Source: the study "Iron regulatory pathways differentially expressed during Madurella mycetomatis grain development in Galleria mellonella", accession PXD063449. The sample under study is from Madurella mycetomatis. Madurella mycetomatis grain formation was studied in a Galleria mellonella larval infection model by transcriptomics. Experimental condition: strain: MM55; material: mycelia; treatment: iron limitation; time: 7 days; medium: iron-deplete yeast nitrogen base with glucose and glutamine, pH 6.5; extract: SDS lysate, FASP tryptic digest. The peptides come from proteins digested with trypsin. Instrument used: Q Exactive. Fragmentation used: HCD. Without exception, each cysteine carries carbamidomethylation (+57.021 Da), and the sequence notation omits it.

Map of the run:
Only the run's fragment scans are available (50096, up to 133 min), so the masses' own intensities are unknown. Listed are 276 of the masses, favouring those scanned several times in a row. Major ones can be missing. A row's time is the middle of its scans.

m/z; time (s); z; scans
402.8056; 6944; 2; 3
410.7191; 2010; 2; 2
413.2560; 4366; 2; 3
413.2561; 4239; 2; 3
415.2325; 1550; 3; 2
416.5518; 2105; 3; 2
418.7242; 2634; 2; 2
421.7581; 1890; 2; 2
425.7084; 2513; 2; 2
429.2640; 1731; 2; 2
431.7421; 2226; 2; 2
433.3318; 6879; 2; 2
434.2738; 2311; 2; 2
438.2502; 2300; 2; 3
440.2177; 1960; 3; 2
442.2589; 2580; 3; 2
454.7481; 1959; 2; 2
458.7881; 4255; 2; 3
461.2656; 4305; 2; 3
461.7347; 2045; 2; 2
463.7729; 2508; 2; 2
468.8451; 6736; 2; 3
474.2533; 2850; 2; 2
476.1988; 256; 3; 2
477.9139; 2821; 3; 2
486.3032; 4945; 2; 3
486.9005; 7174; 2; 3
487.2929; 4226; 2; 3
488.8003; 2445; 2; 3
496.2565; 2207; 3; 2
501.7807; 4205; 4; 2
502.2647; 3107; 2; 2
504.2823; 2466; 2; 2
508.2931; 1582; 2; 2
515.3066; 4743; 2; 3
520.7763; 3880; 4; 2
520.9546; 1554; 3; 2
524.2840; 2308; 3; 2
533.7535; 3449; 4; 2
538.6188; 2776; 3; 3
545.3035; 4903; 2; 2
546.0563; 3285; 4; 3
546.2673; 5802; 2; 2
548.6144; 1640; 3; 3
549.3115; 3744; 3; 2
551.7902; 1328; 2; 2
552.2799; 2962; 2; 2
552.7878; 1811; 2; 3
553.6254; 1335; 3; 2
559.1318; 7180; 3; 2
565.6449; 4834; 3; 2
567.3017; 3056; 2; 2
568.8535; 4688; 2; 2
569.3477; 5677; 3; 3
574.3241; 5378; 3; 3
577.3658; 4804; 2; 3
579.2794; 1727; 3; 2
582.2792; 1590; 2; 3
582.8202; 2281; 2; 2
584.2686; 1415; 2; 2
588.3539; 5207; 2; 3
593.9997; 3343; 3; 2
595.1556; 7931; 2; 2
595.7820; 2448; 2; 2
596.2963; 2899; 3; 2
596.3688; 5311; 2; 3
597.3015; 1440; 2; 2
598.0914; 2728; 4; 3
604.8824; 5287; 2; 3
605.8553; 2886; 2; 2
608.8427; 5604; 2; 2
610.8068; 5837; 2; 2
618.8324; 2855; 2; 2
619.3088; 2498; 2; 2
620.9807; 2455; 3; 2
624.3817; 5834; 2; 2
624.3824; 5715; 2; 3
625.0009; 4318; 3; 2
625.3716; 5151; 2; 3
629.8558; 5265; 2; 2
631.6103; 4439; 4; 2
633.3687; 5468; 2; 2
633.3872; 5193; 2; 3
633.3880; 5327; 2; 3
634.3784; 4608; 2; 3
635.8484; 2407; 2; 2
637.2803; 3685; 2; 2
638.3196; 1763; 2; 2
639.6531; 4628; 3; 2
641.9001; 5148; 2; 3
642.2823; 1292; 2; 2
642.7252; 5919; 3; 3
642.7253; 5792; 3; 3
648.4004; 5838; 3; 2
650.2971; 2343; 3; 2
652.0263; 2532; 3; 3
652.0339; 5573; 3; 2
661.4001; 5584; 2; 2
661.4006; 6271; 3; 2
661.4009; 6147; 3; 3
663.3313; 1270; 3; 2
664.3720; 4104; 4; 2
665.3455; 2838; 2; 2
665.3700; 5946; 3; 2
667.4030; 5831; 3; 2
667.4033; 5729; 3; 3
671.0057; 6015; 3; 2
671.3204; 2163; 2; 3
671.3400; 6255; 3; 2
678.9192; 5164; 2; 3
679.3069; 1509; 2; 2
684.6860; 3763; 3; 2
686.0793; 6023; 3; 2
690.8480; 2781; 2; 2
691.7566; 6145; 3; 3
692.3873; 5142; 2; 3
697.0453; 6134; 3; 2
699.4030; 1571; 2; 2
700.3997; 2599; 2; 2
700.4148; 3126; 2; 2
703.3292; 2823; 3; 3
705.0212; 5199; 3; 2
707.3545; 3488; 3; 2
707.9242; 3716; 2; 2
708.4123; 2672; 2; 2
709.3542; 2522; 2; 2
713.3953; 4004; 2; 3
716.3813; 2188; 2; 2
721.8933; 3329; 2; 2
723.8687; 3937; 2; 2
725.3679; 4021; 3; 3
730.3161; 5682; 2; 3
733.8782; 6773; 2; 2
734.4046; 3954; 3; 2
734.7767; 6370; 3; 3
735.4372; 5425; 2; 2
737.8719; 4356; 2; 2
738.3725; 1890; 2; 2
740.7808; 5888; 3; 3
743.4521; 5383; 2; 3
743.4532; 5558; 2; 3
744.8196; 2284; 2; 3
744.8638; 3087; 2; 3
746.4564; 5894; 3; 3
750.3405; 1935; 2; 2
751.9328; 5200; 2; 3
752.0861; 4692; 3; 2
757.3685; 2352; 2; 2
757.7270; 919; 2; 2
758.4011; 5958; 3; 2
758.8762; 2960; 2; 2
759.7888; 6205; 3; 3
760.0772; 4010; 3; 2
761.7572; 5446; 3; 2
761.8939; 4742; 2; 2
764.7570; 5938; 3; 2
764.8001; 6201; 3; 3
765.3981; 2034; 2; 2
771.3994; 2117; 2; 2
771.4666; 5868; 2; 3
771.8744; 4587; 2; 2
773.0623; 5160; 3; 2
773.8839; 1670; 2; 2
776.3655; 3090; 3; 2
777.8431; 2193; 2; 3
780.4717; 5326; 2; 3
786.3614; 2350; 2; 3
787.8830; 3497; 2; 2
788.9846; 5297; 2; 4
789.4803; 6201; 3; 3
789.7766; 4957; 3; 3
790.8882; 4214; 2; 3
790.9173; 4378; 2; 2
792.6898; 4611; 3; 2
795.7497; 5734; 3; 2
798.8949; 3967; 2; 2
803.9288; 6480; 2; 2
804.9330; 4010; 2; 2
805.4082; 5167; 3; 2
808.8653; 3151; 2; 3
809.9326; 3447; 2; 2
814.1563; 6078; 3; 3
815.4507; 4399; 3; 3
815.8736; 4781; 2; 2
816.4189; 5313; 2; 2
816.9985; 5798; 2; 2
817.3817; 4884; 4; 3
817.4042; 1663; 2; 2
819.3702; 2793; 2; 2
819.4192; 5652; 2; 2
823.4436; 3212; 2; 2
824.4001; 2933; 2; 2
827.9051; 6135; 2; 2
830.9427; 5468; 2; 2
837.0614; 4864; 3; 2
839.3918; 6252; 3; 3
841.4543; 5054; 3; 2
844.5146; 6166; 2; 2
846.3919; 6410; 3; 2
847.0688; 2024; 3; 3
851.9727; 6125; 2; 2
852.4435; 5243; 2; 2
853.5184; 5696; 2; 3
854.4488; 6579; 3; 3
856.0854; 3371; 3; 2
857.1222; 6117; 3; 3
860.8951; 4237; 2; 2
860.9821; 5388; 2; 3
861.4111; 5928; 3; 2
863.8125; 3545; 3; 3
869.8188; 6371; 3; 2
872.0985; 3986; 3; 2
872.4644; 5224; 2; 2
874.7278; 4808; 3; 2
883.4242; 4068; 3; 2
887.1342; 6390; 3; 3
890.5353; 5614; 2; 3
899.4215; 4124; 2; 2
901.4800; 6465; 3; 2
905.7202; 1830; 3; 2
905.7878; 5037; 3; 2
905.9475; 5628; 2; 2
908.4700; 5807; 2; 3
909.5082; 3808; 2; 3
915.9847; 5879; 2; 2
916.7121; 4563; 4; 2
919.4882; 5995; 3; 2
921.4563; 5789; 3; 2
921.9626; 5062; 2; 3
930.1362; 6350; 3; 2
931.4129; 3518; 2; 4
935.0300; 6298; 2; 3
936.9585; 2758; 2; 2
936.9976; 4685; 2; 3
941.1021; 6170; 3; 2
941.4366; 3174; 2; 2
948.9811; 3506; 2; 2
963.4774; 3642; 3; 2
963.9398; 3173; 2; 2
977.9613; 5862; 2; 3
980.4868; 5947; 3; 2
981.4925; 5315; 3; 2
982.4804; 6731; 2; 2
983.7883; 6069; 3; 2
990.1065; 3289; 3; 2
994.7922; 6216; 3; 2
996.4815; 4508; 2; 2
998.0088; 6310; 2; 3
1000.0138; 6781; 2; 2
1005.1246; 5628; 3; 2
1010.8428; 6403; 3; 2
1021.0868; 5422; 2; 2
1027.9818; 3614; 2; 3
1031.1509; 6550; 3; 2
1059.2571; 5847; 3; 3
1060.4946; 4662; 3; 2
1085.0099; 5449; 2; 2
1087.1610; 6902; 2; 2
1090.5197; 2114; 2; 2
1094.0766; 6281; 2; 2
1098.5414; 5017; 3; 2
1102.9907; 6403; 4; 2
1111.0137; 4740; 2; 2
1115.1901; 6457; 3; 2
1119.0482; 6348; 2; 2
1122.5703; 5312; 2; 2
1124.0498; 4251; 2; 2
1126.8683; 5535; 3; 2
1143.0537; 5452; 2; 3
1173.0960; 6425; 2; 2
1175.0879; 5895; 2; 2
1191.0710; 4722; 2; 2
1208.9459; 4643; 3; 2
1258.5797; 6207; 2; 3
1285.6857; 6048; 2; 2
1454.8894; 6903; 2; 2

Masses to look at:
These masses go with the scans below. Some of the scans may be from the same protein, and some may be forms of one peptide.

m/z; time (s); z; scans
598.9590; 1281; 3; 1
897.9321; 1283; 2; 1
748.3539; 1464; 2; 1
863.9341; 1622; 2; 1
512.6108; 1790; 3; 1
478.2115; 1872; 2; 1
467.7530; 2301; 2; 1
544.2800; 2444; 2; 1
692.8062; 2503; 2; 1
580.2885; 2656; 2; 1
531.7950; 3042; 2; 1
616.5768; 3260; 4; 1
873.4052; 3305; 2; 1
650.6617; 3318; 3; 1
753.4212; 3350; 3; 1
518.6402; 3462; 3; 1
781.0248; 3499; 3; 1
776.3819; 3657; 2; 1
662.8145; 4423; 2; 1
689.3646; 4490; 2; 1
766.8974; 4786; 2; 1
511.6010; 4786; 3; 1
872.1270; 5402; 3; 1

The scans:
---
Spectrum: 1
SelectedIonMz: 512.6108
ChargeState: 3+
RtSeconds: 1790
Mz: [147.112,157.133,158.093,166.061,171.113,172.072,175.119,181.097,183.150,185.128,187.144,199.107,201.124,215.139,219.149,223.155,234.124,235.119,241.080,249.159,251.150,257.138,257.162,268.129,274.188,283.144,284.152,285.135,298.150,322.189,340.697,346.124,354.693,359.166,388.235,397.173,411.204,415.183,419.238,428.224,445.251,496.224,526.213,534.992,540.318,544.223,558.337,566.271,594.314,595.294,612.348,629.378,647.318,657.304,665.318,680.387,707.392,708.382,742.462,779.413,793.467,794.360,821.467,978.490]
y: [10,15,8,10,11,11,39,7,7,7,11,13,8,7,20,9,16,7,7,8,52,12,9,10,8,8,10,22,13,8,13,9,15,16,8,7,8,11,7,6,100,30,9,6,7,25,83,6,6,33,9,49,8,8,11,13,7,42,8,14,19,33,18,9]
Candidates, best first:
1) LHPTSEELAIGNVR	99%
Marked peaks:
mz,ion
445.251,y4
558.337,y5
251.150,b2
629.378,y6
175.119,y1
794.360,b7
544.223,int(PTSEE)
157.133,int(LA-CO)
199.107,int(PT)
172.072,int(GN)
415.183,int(PTSE)
665.318,b6
171.113,int(IG)
257.162,y2-NH3
612.348,y6-NH3
978.490,b9
223.155,a2
346.124,int(SEE)
388.235,y3
274.188,y2
647.318,b6-H2O
742.462,y7
158.093,y1-NH3
185.128,int(LA)
181.097,int(PT-H2O)
235.119,int(HP)
428.224,y4-NH3

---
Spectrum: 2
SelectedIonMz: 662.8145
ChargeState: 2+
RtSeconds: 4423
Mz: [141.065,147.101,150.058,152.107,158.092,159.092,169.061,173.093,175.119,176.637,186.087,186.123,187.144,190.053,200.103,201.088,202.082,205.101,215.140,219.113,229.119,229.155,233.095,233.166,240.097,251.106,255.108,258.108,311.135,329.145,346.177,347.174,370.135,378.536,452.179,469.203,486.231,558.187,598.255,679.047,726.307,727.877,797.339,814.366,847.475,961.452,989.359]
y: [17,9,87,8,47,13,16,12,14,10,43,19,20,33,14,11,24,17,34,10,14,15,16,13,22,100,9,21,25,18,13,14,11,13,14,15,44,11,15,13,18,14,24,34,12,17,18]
Candidates, best first:
1) NASNVEQAFLTM	99%
Marked peaks:
mz,ion
251.106,y2
150.058,y1
158.092,a2
486.231,b5
186.087,b2
215.140,int(LT)
814.366,b8
311.135,int(EQA-H2O)
797.339,b8-NH3
202.082,int(SN)
240.097,int(EQ-H2O)
258.108,int(EQ)
187.144,int(LT-CO)
329.145,int(EQA)
726.307,b7-NH3
233.095,y2-H2O
169.061,b2-NH3
469.203,b5-NH3
229.119,int(VE)
347.174,int(QAF)
200.103,int(QA)
346.177,y3-H2O
370.135,b4-NH3
219.113,int(AF)
255.108,b3-H2O

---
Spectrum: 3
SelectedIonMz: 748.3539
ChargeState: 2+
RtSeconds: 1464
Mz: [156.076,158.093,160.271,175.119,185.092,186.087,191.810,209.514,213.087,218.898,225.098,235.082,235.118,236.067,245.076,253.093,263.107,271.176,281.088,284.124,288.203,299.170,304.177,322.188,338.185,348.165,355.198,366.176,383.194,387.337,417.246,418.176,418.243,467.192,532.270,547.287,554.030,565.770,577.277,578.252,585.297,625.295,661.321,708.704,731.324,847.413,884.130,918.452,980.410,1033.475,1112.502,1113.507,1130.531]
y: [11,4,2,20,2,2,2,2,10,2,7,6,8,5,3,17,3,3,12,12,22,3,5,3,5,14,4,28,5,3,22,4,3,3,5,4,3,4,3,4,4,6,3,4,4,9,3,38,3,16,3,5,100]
Candidates, best first:
1) IDHPDAVSEDELR	99%
Marked peaks:
mz,ion
1130.531,y10
918.452,y8
366.176,b3
288.203,y2
417.246,y3
175.119,y1
253.093,int(DH)
1033.475,y9
348.165,b3-H2O
284.124,int(PDA)
213.087,int(PD)
847.413,y7
235.118,int(HP)
225.098,int(DH-CO)
625.295,y11-H2O++
383.194,int(PDAV)
1113.507,y10-NH3
532.270,y4
338.185,a3
578.252,b5
158.093,y1-NH3
565.770,y10++
731.324,y6-NH3
661.321,y5
271.176,y2-NH3
245.076,int(ED)
185.092,int(PD-CO)

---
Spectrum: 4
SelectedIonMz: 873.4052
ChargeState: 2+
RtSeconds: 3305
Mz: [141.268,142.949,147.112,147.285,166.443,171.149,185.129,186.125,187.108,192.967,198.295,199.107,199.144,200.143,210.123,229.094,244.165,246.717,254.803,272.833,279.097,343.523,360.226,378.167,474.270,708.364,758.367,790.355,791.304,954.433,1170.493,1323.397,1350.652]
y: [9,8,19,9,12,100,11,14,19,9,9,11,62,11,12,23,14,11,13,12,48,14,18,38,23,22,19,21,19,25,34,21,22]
Candidates, best first:
1) VVYDVTDMDSFNNVK	99%
Marked peaks:
mz,ion
171.149,a2
199.144,b2
279.097,int(YD)
378.167,int(VYD)
1170.493,y10
954.433,y8
474.270,y4
229.094,int(NN)
708.364,y6
147.112,y1
360.226,y3

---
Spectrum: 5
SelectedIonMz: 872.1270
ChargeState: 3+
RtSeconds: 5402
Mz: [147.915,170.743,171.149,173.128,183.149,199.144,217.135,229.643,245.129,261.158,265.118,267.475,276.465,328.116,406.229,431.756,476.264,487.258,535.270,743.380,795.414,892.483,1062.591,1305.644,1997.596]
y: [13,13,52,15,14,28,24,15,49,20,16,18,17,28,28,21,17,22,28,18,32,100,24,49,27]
Candidates, best first:
1) VVEYTVAKEFADSLGIPFLETSAK	90%
Marked peaks:
mz,ion
892.483,y8
171.149,a2
245.129,int(PF)
795.414,y7
535.270,y5
199.144,b2
406.229,y4
217.135,int(PF-CO)
1062.591,y10
487.258,int(PFLE)
261.158,int(FL)
265.118,int(YT)

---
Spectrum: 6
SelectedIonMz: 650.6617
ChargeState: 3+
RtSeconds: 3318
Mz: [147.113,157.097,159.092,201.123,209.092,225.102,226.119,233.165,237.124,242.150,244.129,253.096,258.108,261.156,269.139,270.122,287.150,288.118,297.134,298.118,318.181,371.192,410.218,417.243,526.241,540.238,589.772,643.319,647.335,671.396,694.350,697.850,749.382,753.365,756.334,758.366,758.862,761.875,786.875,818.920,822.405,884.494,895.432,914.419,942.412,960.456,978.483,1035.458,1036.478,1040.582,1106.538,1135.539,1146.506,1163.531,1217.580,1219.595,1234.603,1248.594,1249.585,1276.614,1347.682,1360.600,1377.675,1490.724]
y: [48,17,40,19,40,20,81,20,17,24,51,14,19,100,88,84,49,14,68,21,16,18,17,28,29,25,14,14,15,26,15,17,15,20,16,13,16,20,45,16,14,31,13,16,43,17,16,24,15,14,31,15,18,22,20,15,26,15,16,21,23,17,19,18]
Candidates, best first:
1) QWLQEIDRYATEGVNK	90%
Marked peaks:
mz,ion
261.156,y2
297.134,b2-H2O
244.129,y2-NH3
287.150,a2
147.113,y1
786.875,b13-H2O++
159.092,imm. W
417.243,y4
298.118,b2-NH3
753.365,y13-NH3++
761.875,y13++
1377.675,y12-NH3
371.192,int(LQE)
410.218,b3-H2O
697.850,y12++
758.862,b12-NH3++
647.335,y6
1135.539,y10-NH3
643.319,b10-H2O++
288.118,int(TEG)
895.432,b7-H2O
758.366,b12-H2O++

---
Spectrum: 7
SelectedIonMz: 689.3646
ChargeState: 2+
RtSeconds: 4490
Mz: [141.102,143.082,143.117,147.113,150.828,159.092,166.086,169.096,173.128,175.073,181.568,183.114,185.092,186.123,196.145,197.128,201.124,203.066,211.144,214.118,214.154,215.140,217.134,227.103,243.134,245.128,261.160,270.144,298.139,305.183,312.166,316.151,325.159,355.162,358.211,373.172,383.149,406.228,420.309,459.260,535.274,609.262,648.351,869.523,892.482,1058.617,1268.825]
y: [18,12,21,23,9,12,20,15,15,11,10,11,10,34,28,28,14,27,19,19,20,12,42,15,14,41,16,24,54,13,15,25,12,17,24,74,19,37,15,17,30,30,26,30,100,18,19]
Compared with scan 5, the neutral mass is about 1236.64 Da lighter. Shared peaks include scan 5's y4, y5 and y8.
Candidates, best first:
1) DSLGIPFLETSAK	99%
Marked peaks:
mz,ion
892.482,y8
373.172,b4
298.139,b3-H2O
217.134,int(PF-CO)
245.128,int(PF)
406.228,y4
535.274,y5
203.066,b2
648.351,y6
316.151,b3
358.211,int(IPF)
147.113,y1
211.144,int(IP)
355.162,b4-H2O
261.160,int(FL)
243.134,int(LE)
201.124,y2-NH3
305.183,y3
215.140,int(LE-CO)
175.073,a2

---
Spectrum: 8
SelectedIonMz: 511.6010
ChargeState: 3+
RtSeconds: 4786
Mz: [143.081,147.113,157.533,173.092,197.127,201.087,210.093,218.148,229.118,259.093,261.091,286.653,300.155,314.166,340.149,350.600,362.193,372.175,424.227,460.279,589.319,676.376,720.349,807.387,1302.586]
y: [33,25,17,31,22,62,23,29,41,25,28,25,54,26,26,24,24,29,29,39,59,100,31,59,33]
Candidates, best first:
1) AELDALLSMEELAK	99%
Marked peaks:
mz,ion
201.087,b2
589.319,y5
807.387,y7
300.155,int(LDA)
229.118,int(LD)
460.279,y4
720.349,y6
173.092,a2
372.175,int(EEL)
218.148,y2
261.091,int(ME)
314.166,b3
147.113,y1
286.653,y5-NH3++
259.093,int(EE)

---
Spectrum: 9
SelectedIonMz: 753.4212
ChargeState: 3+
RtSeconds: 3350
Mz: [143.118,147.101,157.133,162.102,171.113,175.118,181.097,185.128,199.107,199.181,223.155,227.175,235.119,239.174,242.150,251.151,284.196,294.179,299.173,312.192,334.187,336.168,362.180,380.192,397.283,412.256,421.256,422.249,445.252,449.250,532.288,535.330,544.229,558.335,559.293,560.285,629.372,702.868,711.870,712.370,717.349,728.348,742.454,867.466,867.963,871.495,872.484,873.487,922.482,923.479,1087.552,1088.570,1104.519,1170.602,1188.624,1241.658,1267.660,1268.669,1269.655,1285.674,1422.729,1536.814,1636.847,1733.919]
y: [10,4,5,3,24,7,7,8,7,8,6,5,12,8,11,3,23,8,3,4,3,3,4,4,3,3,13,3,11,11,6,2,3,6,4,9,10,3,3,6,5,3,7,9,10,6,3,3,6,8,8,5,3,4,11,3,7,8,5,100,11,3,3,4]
Compared with scan 1, the neutral mass is about 722.43 Da heavier. Shared peaks include scan 1's y1, y4, y5, y6 and y7.
Candidates, best first:
1) VAILQPTLHPTSEELAIGNVR	99%
Marked peaks:
mz,ion
1285.674,y12
171.113,b2
284.196,b3
235.119,int(HP)
1422.729,y13
242.150,int(LQ)
445.252,y4
1188.624,y11
449.250,int(PTLH)
143.118,a2
867.963,y16++ 13C
629.372,y6
867.466,y16++
294.179,int(PTL-H2O)
1268.669,y12-H2O 13C
199.181,int(IL-CO)
185.128,int(AI)
199.107,int(PT)
175.118,y1
742.454,y7
1267.660,y12-H2O
181.097,int(PT-H2O)
922.482,y17-H2O++
558.335,y5
223.155,int(LH-CO)
871.495,y8
157.133,int(AI-CO)
227.175,int(IL)
1170.602,y11-H2O
1733.919,y16
312.192,int(PTL)
1636.847,y15
711.870,y13++
397.283,b4
702.868,y13-H2O++
336.168,int(HPT)
251.151,int(LH)

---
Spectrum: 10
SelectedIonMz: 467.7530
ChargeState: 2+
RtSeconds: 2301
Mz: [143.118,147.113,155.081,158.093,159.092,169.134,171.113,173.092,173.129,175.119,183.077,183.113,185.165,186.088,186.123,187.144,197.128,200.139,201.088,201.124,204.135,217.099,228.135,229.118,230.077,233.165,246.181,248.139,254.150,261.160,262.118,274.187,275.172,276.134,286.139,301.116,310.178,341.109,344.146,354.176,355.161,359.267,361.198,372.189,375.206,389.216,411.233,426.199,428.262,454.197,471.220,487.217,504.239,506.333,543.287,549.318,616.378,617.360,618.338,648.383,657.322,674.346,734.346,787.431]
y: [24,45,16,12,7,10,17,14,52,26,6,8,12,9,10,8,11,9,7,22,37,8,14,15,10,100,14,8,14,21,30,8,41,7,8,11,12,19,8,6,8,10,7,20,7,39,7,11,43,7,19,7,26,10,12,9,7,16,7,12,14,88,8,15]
Candidates, best first:
1) FLGLDNAGK	99%
Marked peaks:
mz,ion
233.165,a2
674.346,y7
147.113,y1
275.172,y3
389.216,y4
204.135,y2
504.239,y5
143.118,int(LG-CO)
201.124,int(LD-CO)
261.160,b2
372.189,y4-NH3
171.113,int(LG)
787.431,y8
229.118,int(LD)
657.322,y7-NH3
158.093,int(NA-CO)
301.116,int(DNA)
230.077,int(DN)
186.123,y2-H2O
186.088,int(NA)
286.139,int(GLD)
487.217,y5-NH3

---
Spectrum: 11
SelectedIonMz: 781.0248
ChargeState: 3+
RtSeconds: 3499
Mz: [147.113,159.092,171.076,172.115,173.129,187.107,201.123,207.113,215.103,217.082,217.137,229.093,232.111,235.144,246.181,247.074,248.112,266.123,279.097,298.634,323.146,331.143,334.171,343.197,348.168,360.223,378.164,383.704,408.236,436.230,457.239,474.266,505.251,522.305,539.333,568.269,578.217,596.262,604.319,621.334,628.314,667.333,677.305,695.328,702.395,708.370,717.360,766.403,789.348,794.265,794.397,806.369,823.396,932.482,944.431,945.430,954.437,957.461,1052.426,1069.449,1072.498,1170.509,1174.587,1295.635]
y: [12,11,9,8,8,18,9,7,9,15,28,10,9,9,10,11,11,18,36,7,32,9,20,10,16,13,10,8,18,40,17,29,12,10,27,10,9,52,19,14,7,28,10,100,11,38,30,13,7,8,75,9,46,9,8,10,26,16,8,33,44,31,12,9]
Relative to scan 4, this peptide measures about 595.26 Da heavier. The peaks in common include scan 4's y1, y3, y4, y6, y8 and y10. Moved by the same mass: that scan's b2 to 794.397 (b8 here).
Candidates, best first:
1) GAHGICVVYDVTDMDSFNNVK	99%
Marked peaks:
mz,ion
695.328,b7
794.397,b8
596.262,b6
823.396,y7
436.230,b5
708.370,y6
279.097,int(YD)
323.146,b4
1170.509,y10
474.266,y4
667.333,a7
954.437,y8
187.107,int(DV-CO)
266.123,b3
408.236,a5
457.239,y4-NH3
957.461,b9
348.168,b7++
217.082,int(TD)
621.334,y5
766.403,a8
360.223,y3
147.113,y1
247.074,int(DM)
248.112,b3-H2O
229.093,int(NN)
343.197,y3-NH3
378.164,int(VYD)
246.181,y2
568.269,a6
806.369,y7-NH3
201.123,int(VT)
331.143,int(GIC)
215.103,int(DV)
173.129,int(VT-CO)
1052.426,y9-NH3
298.634,b6++

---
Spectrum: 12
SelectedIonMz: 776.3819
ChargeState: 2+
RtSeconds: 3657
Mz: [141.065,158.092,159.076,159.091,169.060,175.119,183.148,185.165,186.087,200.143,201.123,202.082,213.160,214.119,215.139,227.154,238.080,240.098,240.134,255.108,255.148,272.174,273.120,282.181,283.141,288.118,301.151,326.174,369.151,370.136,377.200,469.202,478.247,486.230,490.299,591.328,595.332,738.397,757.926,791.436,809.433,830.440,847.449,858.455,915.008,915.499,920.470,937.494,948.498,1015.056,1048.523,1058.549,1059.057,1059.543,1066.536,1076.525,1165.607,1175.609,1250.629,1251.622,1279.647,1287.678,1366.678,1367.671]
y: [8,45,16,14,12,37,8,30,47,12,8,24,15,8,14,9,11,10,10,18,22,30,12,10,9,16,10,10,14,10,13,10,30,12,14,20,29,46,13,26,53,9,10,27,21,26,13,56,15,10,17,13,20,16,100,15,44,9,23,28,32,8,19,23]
Compared with scan 2, the neutral mass is about 227.13 Da heavier. Shared peaks include scan 2's b2 and b5. Shifted by that mass: that scan's y1 to 377.200 (y3 here), y2 to 478.247 (y4 here).
Candidates, best first:
1) NASNVEQAFLTMAR	99%
Marked peaks:
mz,ion
1066.536,y9
937.494,y8
809.433,y7
186.087,b2
738.397,y6
158.092,a2
1165.607,y10
175.119,y1
1279.647,y11
478.247,y4
202.082,int(SN)
1367.671,y12 13C
591.328,y5
1366.678,y12
255.108,b3-H2O
1048.523,y9-H2O
159.076,int(AS)
369.151,b4-H2O
215.139,int(LT)
377.200,y3
920.470,y8-NH3
273.120,b3
169.060,b2-NH3
486.230,b5
301.151,int(SNV)
469.202,b5-NH3
370.136,b4-NH3
283.141,int(SNV-H2O)
214.119,int(NV)
141.065,int(AS-H2O)

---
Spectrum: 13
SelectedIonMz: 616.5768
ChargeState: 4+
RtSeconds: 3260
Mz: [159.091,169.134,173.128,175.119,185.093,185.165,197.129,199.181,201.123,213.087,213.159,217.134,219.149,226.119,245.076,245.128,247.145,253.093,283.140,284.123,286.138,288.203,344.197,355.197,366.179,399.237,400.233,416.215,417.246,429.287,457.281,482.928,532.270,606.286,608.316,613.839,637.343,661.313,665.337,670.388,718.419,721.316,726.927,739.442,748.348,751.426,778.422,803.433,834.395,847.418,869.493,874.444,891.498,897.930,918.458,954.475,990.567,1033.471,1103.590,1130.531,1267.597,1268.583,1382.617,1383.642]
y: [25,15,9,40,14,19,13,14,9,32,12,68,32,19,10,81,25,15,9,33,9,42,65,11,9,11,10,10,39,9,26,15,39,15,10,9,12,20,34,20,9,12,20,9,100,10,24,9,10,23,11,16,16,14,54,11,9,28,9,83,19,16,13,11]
Against scan 3, this peptide measures about 967.58 Da heavier. The peaks in common include scan 3's y2, y3, y4, y5, y7, y8, y9 and y10.
Candidates, best first:
1) VPFVILGNKIDHPDAVSEDELR	99%
Marked peaks:
mz,ion
748.348,y6
1130.531,y10
245.128,int(PF)
217.134,int(PF-CO)
344.197,b3
918.458,y8
288.203,y2
175.119,y1
417.246,y3
532.270,y4
284.123,int(PDA)
213.087,int(PD)
219.149,int(FV-CO)
1033.471,y9
457.281,int(PFVI)
247.145,int(FV)
847.418,y7
661.313,y5
185.165,int(VI-CO)
1267.597,y11
169.134,a2
253.093,int(DH)
897.930,y16++
185.093,int(PD-CO)
1382.617,y12
197.129,b2
213.159,int(VI)
954.475,y17++
399.237,y3-H2O
245.076,int(ED)
286.138,int(DAV)
366.179,int(IDH)

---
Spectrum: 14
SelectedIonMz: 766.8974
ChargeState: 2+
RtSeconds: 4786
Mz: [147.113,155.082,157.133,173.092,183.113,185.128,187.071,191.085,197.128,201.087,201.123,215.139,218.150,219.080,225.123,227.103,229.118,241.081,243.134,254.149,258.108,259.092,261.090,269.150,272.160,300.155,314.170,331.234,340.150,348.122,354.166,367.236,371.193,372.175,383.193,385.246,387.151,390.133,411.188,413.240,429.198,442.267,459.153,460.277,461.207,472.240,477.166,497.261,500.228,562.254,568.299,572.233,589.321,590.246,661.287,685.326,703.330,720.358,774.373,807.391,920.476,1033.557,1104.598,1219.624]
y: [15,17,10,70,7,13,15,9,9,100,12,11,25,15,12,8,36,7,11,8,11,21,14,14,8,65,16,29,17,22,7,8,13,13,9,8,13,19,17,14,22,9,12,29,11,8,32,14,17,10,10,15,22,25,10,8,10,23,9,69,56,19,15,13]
The same neutral mass as scan 8, at another charge and at about the same time. Recurring here: scan 8's b2, b3, y1, y2, y4, y5, y6 and y7.
Candidates, best first:
1) AELDALLSMEELAK	99%
Marked peaks:
mz,ion
201.087,b2
173.092,a2
807.391,y7
300.155,int(LDA)
920.476,y8
229.118,int(LD)
477.166,int(SMEE)
331.234,y3
460.277,y4
218.150,y2
720.358,y6
348.122,int(SME)
429.198,b4
589.321,y5
259.092,int(EE)
390.133,int(MEE)
1033.557,y9
411.188,b4-H2O
314.170,b3
219.080,int(SM)
147.113,y1
187.071,int(DA)
1104.598,y10
413.240,int(LDAL)
261.090,int(ME)
185.128,int(AL)
1219.624,y11
372.175,int(EEL)
225.123,int(EL-H2O)
201.123,y2-NH3
243.134,int(EL)
461.207,int(LSME)
215.139,int(EL-CO)
703.330,y6-NH3
157.133,int(AL-CO)
191.085,int(SM-CO)
442.267,y4-H2O
385.246,int(ALLS)
241.081,int(EE-H2O)
354.166,int(EEL-H2O)

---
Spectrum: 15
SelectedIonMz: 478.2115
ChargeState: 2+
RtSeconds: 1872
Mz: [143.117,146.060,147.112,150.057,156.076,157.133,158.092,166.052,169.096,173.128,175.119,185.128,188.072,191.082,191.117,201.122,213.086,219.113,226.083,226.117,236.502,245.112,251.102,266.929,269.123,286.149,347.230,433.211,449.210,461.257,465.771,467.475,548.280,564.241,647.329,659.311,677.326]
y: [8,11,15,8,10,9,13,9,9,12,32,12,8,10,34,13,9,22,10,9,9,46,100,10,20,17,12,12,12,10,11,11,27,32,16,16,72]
Candidates, best first:
1) DYERFPE	95%
Marked peaks:
mz,ion
251.102,a2
677.326,y5
245.112,y2
564.241,b4
548.280,y4
286.149,int(ER)
659.311,y5-H2O

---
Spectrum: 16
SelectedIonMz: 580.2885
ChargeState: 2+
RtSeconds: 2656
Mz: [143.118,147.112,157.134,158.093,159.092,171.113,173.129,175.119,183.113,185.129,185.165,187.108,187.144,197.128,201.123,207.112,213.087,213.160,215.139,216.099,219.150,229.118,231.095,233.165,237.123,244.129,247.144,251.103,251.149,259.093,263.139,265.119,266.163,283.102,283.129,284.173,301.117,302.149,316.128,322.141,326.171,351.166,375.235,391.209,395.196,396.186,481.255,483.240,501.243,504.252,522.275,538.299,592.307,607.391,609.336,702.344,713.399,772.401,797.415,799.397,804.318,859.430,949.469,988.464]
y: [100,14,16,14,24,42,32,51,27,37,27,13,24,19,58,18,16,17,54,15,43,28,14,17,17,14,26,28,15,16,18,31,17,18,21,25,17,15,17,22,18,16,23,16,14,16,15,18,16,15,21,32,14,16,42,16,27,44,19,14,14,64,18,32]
Candidates, best first: unassigned

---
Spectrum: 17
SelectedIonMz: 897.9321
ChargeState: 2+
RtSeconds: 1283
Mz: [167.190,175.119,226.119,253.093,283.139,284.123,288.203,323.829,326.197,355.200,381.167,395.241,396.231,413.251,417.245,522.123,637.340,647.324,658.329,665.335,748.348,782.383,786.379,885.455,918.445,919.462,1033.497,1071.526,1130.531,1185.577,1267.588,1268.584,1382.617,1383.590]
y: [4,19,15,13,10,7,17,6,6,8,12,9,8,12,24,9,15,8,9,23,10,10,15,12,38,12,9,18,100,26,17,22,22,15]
Against scan 3, this peptide measures about 299.16 Da heavier. Recurring here: that scan's y1, y2, y3, y8 and y10. Shifted by that mass: scan 3's b3 to 665.335 (b6 here).
Candidates, best first:
1) GNKIDHPDAVSEDELR	99%
Marked peaks:
mz,ion
1130.531,y10
918.445,y8
417.245,y3
665.335,b6
1382.617,y12
1268.584,y11 13C
175.119,y1
288.203,y2
1267.588,y11
637.340,a6
253.093,int(DH)
413.251,b4
283.139,b3-NH3
748.348,y6
395.241,b4-H2O
647.324,b6-H2O
284.123,int(PDA)

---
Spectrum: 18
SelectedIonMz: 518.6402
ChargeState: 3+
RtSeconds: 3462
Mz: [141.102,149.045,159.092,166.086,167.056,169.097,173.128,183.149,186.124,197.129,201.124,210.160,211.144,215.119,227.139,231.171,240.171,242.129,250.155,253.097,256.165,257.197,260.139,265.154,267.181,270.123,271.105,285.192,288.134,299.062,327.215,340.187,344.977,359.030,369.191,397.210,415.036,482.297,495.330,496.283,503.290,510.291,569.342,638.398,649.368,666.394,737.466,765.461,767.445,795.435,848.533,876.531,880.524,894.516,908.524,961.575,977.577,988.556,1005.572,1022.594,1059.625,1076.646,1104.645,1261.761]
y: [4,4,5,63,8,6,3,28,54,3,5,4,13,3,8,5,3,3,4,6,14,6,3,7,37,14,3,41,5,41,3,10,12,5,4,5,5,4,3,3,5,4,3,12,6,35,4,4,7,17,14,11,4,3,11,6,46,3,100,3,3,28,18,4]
Candidates, best first:
1) GKVPLEGIRPIEVF	40%
Marked peaks:
mz,ion
166.086,y1
186.124,b2
285.192,b3
267.181,b3-H2O
666.394,int(PLEGIR)
340.187,int(PLE)
265.154,y2
257.197,a3
169.097,b2-NH3
397.210,int(PLEG)
510.291,int(PLEGI)
327.215,int(GIR)
495.330,b5

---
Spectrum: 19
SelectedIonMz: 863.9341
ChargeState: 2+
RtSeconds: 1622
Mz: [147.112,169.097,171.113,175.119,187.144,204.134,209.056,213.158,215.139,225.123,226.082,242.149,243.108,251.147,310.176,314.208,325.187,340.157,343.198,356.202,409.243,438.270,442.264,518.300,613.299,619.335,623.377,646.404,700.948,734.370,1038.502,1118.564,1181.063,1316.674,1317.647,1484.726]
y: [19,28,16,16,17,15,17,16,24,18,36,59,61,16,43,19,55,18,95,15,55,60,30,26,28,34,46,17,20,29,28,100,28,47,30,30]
Candidates, best first:
1) NQPAPTPSTVDTGLSNK	99%
Marked peaks:
mz,ion
1118.564,y11
243.108,b2
1316.674,y13
226.082,b2-NH3
619.335,y6
734.370,y7
518.300,y5
147.112,y1
340.157,b3

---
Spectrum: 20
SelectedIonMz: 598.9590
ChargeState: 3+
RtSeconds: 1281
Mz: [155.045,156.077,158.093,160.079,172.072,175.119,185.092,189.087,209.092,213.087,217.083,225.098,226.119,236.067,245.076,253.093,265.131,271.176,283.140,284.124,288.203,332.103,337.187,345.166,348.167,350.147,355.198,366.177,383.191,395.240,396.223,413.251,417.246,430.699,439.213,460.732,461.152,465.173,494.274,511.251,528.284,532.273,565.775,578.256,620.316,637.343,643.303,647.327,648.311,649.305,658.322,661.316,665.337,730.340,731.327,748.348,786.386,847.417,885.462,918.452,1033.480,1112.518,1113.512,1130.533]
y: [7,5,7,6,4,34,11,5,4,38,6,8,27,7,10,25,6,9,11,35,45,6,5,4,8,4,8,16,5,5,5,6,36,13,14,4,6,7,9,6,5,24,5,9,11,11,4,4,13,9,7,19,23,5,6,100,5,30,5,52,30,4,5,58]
The same neutral mass as scan 17, in a different charge state and at about the same time. Recurring here: that scan's b4, b6, y1, y2, y3, y6, y8 and y10.
Candidates, best first:
1) GNKIDHPDAVSEDELR	99%
Marked peaks:
mz,ion
748.348,y6
1130.533,y10
918.452,y8
288.203,y2
213.087,int(PD)
417.246,y3
284.124,int(PDA)
175.119,y1
847.417,y7
1033.480,y9
253.093,int(DH)
532.273,y4
665.337,b6
661.316,y5
366.177,int(IDH)
439.213,b8++
430.699,b8-NH3++
648.311,b6-NH3
637.343,a6
283.140,b3-NH3
185.092,int(PD-CO)
245.076,int(ED)
271.176,y2-NH3
494.274,int(KIDH)
225.098,int(DH-CO)
158.093,y1-NH3
465.173,int(DHPD)
155.045,b2-NH3
413.251,b4
461.152,int(SEDE)
217.083,int(SE)
511.251,b5-NH3
731.327,y6-NH3
383.191,int(PDAV)
189.087,int(SE-CO)
565.775,y10++
730.340,y6-H2O
1113.512,y10-NH3
396.223,b4-NH3
395.240,b4-H2O
350.147,int(DHP)
172.072,b2
643.303,y5-H2O
647.327,b6-H2O
1112.518,y10-H2O

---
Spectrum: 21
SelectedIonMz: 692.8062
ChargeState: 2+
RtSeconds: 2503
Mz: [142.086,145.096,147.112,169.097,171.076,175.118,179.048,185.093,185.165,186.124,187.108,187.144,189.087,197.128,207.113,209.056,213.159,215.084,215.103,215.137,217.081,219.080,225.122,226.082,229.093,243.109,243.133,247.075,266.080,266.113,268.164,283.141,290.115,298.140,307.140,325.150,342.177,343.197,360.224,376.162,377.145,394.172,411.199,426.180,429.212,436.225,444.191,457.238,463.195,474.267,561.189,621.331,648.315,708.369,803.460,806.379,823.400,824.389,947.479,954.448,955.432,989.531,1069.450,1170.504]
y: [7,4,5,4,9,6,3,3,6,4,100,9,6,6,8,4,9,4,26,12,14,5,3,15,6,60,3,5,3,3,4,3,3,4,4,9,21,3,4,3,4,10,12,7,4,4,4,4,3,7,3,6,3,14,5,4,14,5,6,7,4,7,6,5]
Compared with scan 4, this peptide measures about 361.20 Da lighter. The peaks in common include scan 4's y1, y3, y4, y6, y8 and y10.
Candidates, best first:
1) DVTDMDSFNNVK	99%
Marked peaks:
mz,ion
187.108,a2
215.103,b2
823.400,y7
708.369,y6
474.267,y4
954.448,y8
621.331,y5
1069.450,y9
147.112,y1
1170.504,y10
457.238,y4-NH3
806.379,y7-NH3
360.224,y3
298.140,b3-H2O
343.197,y3-NH3
376.162,int(FNN)
463.195,int(SFNN)

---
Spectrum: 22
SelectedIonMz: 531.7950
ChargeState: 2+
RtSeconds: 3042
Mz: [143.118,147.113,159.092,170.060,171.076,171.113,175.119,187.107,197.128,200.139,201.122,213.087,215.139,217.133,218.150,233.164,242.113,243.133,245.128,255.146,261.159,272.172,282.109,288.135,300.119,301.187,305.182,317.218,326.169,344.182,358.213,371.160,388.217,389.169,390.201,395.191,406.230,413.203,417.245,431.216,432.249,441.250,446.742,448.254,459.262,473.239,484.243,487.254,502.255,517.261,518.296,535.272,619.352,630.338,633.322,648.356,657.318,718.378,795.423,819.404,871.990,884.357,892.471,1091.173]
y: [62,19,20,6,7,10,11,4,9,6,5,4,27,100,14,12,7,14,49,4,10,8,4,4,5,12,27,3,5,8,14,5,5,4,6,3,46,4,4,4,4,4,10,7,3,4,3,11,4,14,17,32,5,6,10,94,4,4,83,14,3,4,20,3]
Compared with scan 7, this peptide measures about 315.14 Da lighter. Shared peaks include that scan's y1, y3, y4, y5, y6 and y8.
Candidates, best first:
1) GIPFLETSAK	99%
Marked peaks:
mz,ion
217.133,int(PF-CO)
648.356,y6
795.423,y7
143.118,a2
245.128,int(PF)
406.230,y4
535.272,y5
215.139,int(LE-CO)
305.182,y3
892.471,y8
147.113,y1
243.133,int(LE)
358.213,int(IPF)
218.150,y2
517.261,y5-H2O
233.164,int(FL-CO)
487.254,int(PFLE)
446.742,y8++
261.159,int(FL)
171.113,b2
344.182,int(LET)
200.139,y2-H2O
390.201,int(FLE)
326.169,int(LET-H2O)
388.217,y4-H2O
201.122,y2-NH3
431.216,int(LETS)
389.169,int(ETSA)

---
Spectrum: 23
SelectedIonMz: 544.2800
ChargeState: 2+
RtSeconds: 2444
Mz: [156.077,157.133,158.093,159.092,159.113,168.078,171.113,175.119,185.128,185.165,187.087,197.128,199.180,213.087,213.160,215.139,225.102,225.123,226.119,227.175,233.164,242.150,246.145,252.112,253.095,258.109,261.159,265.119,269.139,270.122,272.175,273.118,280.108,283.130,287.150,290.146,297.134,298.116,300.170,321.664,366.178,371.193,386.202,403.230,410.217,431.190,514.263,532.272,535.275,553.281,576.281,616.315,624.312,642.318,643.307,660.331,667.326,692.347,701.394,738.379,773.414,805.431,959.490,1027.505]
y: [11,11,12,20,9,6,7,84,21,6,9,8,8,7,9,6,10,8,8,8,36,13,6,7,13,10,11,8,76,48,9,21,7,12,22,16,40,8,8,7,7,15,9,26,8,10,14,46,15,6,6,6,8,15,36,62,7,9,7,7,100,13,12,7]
Candidates, best first:
1) QWLQEIDR	99%
Marked peaks:
mz,ion
773.414,y6
175.119,y1
660.331,y5
532.272,y4
297.134,b2-H2O
643.307,y5-NH3
403.230,y3
287.150,a2
273.118,y2-NH3
159.092,imm. W
290.146,y2
535.275,precursor-H2O++
642.318,y5-H2O
371.193,int(LQE)
514.263,y4-H2O
242.150,int(LQ)
158.093,y1-NH3
959.490,y7
258.109,int(QE)
272.175,int(WL-CO)
386.202,y3-NH3
300.170,int(WL)
410.217,b3-H2O
298.116,b2-NH3
667.326,b5-H2O
321.664,y5-H2O++

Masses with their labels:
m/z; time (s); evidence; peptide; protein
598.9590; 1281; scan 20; GNKIDHPDAVSEDELR; Small COPII coat GTPase SAR1 (A0A175VZ06)
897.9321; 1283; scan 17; GNKIDHPDAVSEDELR; Small COPII coat GTPase SAR1 (A0A175VZ06)
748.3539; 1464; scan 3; IDHPDAVSEDELR; Small COPII coat GTPase SAR1 (A0A175VZ06)
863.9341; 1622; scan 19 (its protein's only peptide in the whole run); NQPAPTPSTVDTGLSNK; Diacylglycerol pyrophosphate phosphatase 1 (A0A175WDZ0) (rests on one peptide)
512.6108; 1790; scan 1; LHPTSEELAIGNVR; Small COPII coat GTPase SAR1 (A0A175VZ06)
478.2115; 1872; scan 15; DYERFPE; Small COPII coat GTPase SAR1 (A0A175VZ06)
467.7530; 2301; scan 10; FLGLDNAGK; Small COPII coat GTPase SAR1 (A0A175VZ06)
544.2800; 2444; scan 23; QWLQEIDR; GTP-binding protein ypt1 (A0A175WGS8)
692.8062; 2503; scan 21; DVTDMDSFNNVK; GTP-binding protein ypt1 (A0A175WGS8)
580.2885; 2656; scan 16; unknown; -
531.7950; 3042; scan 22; GIPFLETSAK; GTP-binding protein ypt1 (A0A175WGS8)
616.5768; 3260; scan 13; VPFVILGNKIDHPDAVSEDELR; Small COPII coat GTPase SAR1 (A0A175VZ06)
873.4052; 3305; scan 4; VVYDVTDMDSFNNVK; GTP-binding protein ypt1 (A0A175WGS8)
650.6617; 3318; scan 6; QWLQEIDRYATEGVNK; GTP-binding protein ypt1 (A0A175WGS8)
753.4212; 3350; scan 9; VAILQPTLHPTSEELAIGNVR; Small COPII coat GTPase SAR1 (A0A175VZ06)
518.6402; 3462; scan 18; GKVPLEGIRPIEVF (only a guess); Small COPII coat GTPase SAR1 (A0A175VZ06), if the peptide is right
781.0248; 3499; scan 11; GAHGICVVYDVTDMDSFNNVK; GTP-binding protein ypt1 (A0A175WGS8)
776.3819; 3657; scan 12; NASNVEQAFLTMAR; GTP-binding protein ypt1 (A0A175WGS8)
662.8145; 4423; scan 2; NASNVEQAFLTM; GTP-binding protein ypt1 (A0A175WGS8)
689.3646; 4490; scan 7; DSLGIPFLETSAK; GTP-binding protein ypt1 (A0A175WGS8)
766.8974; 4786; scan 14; AELDALLSMEELAK; Small COPII coat GTPase SAR1 (A0A175VZ06)
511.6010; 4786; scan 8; AELDALLSMEELAK; Small COPII coat GTPase SAR1 (A0A175VZ06)
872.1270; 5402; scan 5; VVEYTVAKEFADSLGIPFLETSAK; GTP-binding protein ypt1 (A0A175WGS8)

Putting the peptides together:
- Scans 1, 3, 8, 9, 10, 13, 14, 15, 17 and 20: 8 peptides of Small COPII coat GTPase SAR1 (MMYC01_207069, A0A175VZ06). These scans cover residues 27-35, 47-67, 101-107 and 110-145 of its 191 residues. Scan 18 may belong here too.
- Scans 2, 4, 5, 6, 7, 11, 12, 21, 22 and 23: 10 peptides of GTP-binding protein ypt1 (MMYC01_200780, A0A175WGS8). These scans cover residues 80-116 and 130-167 of its 203 residues.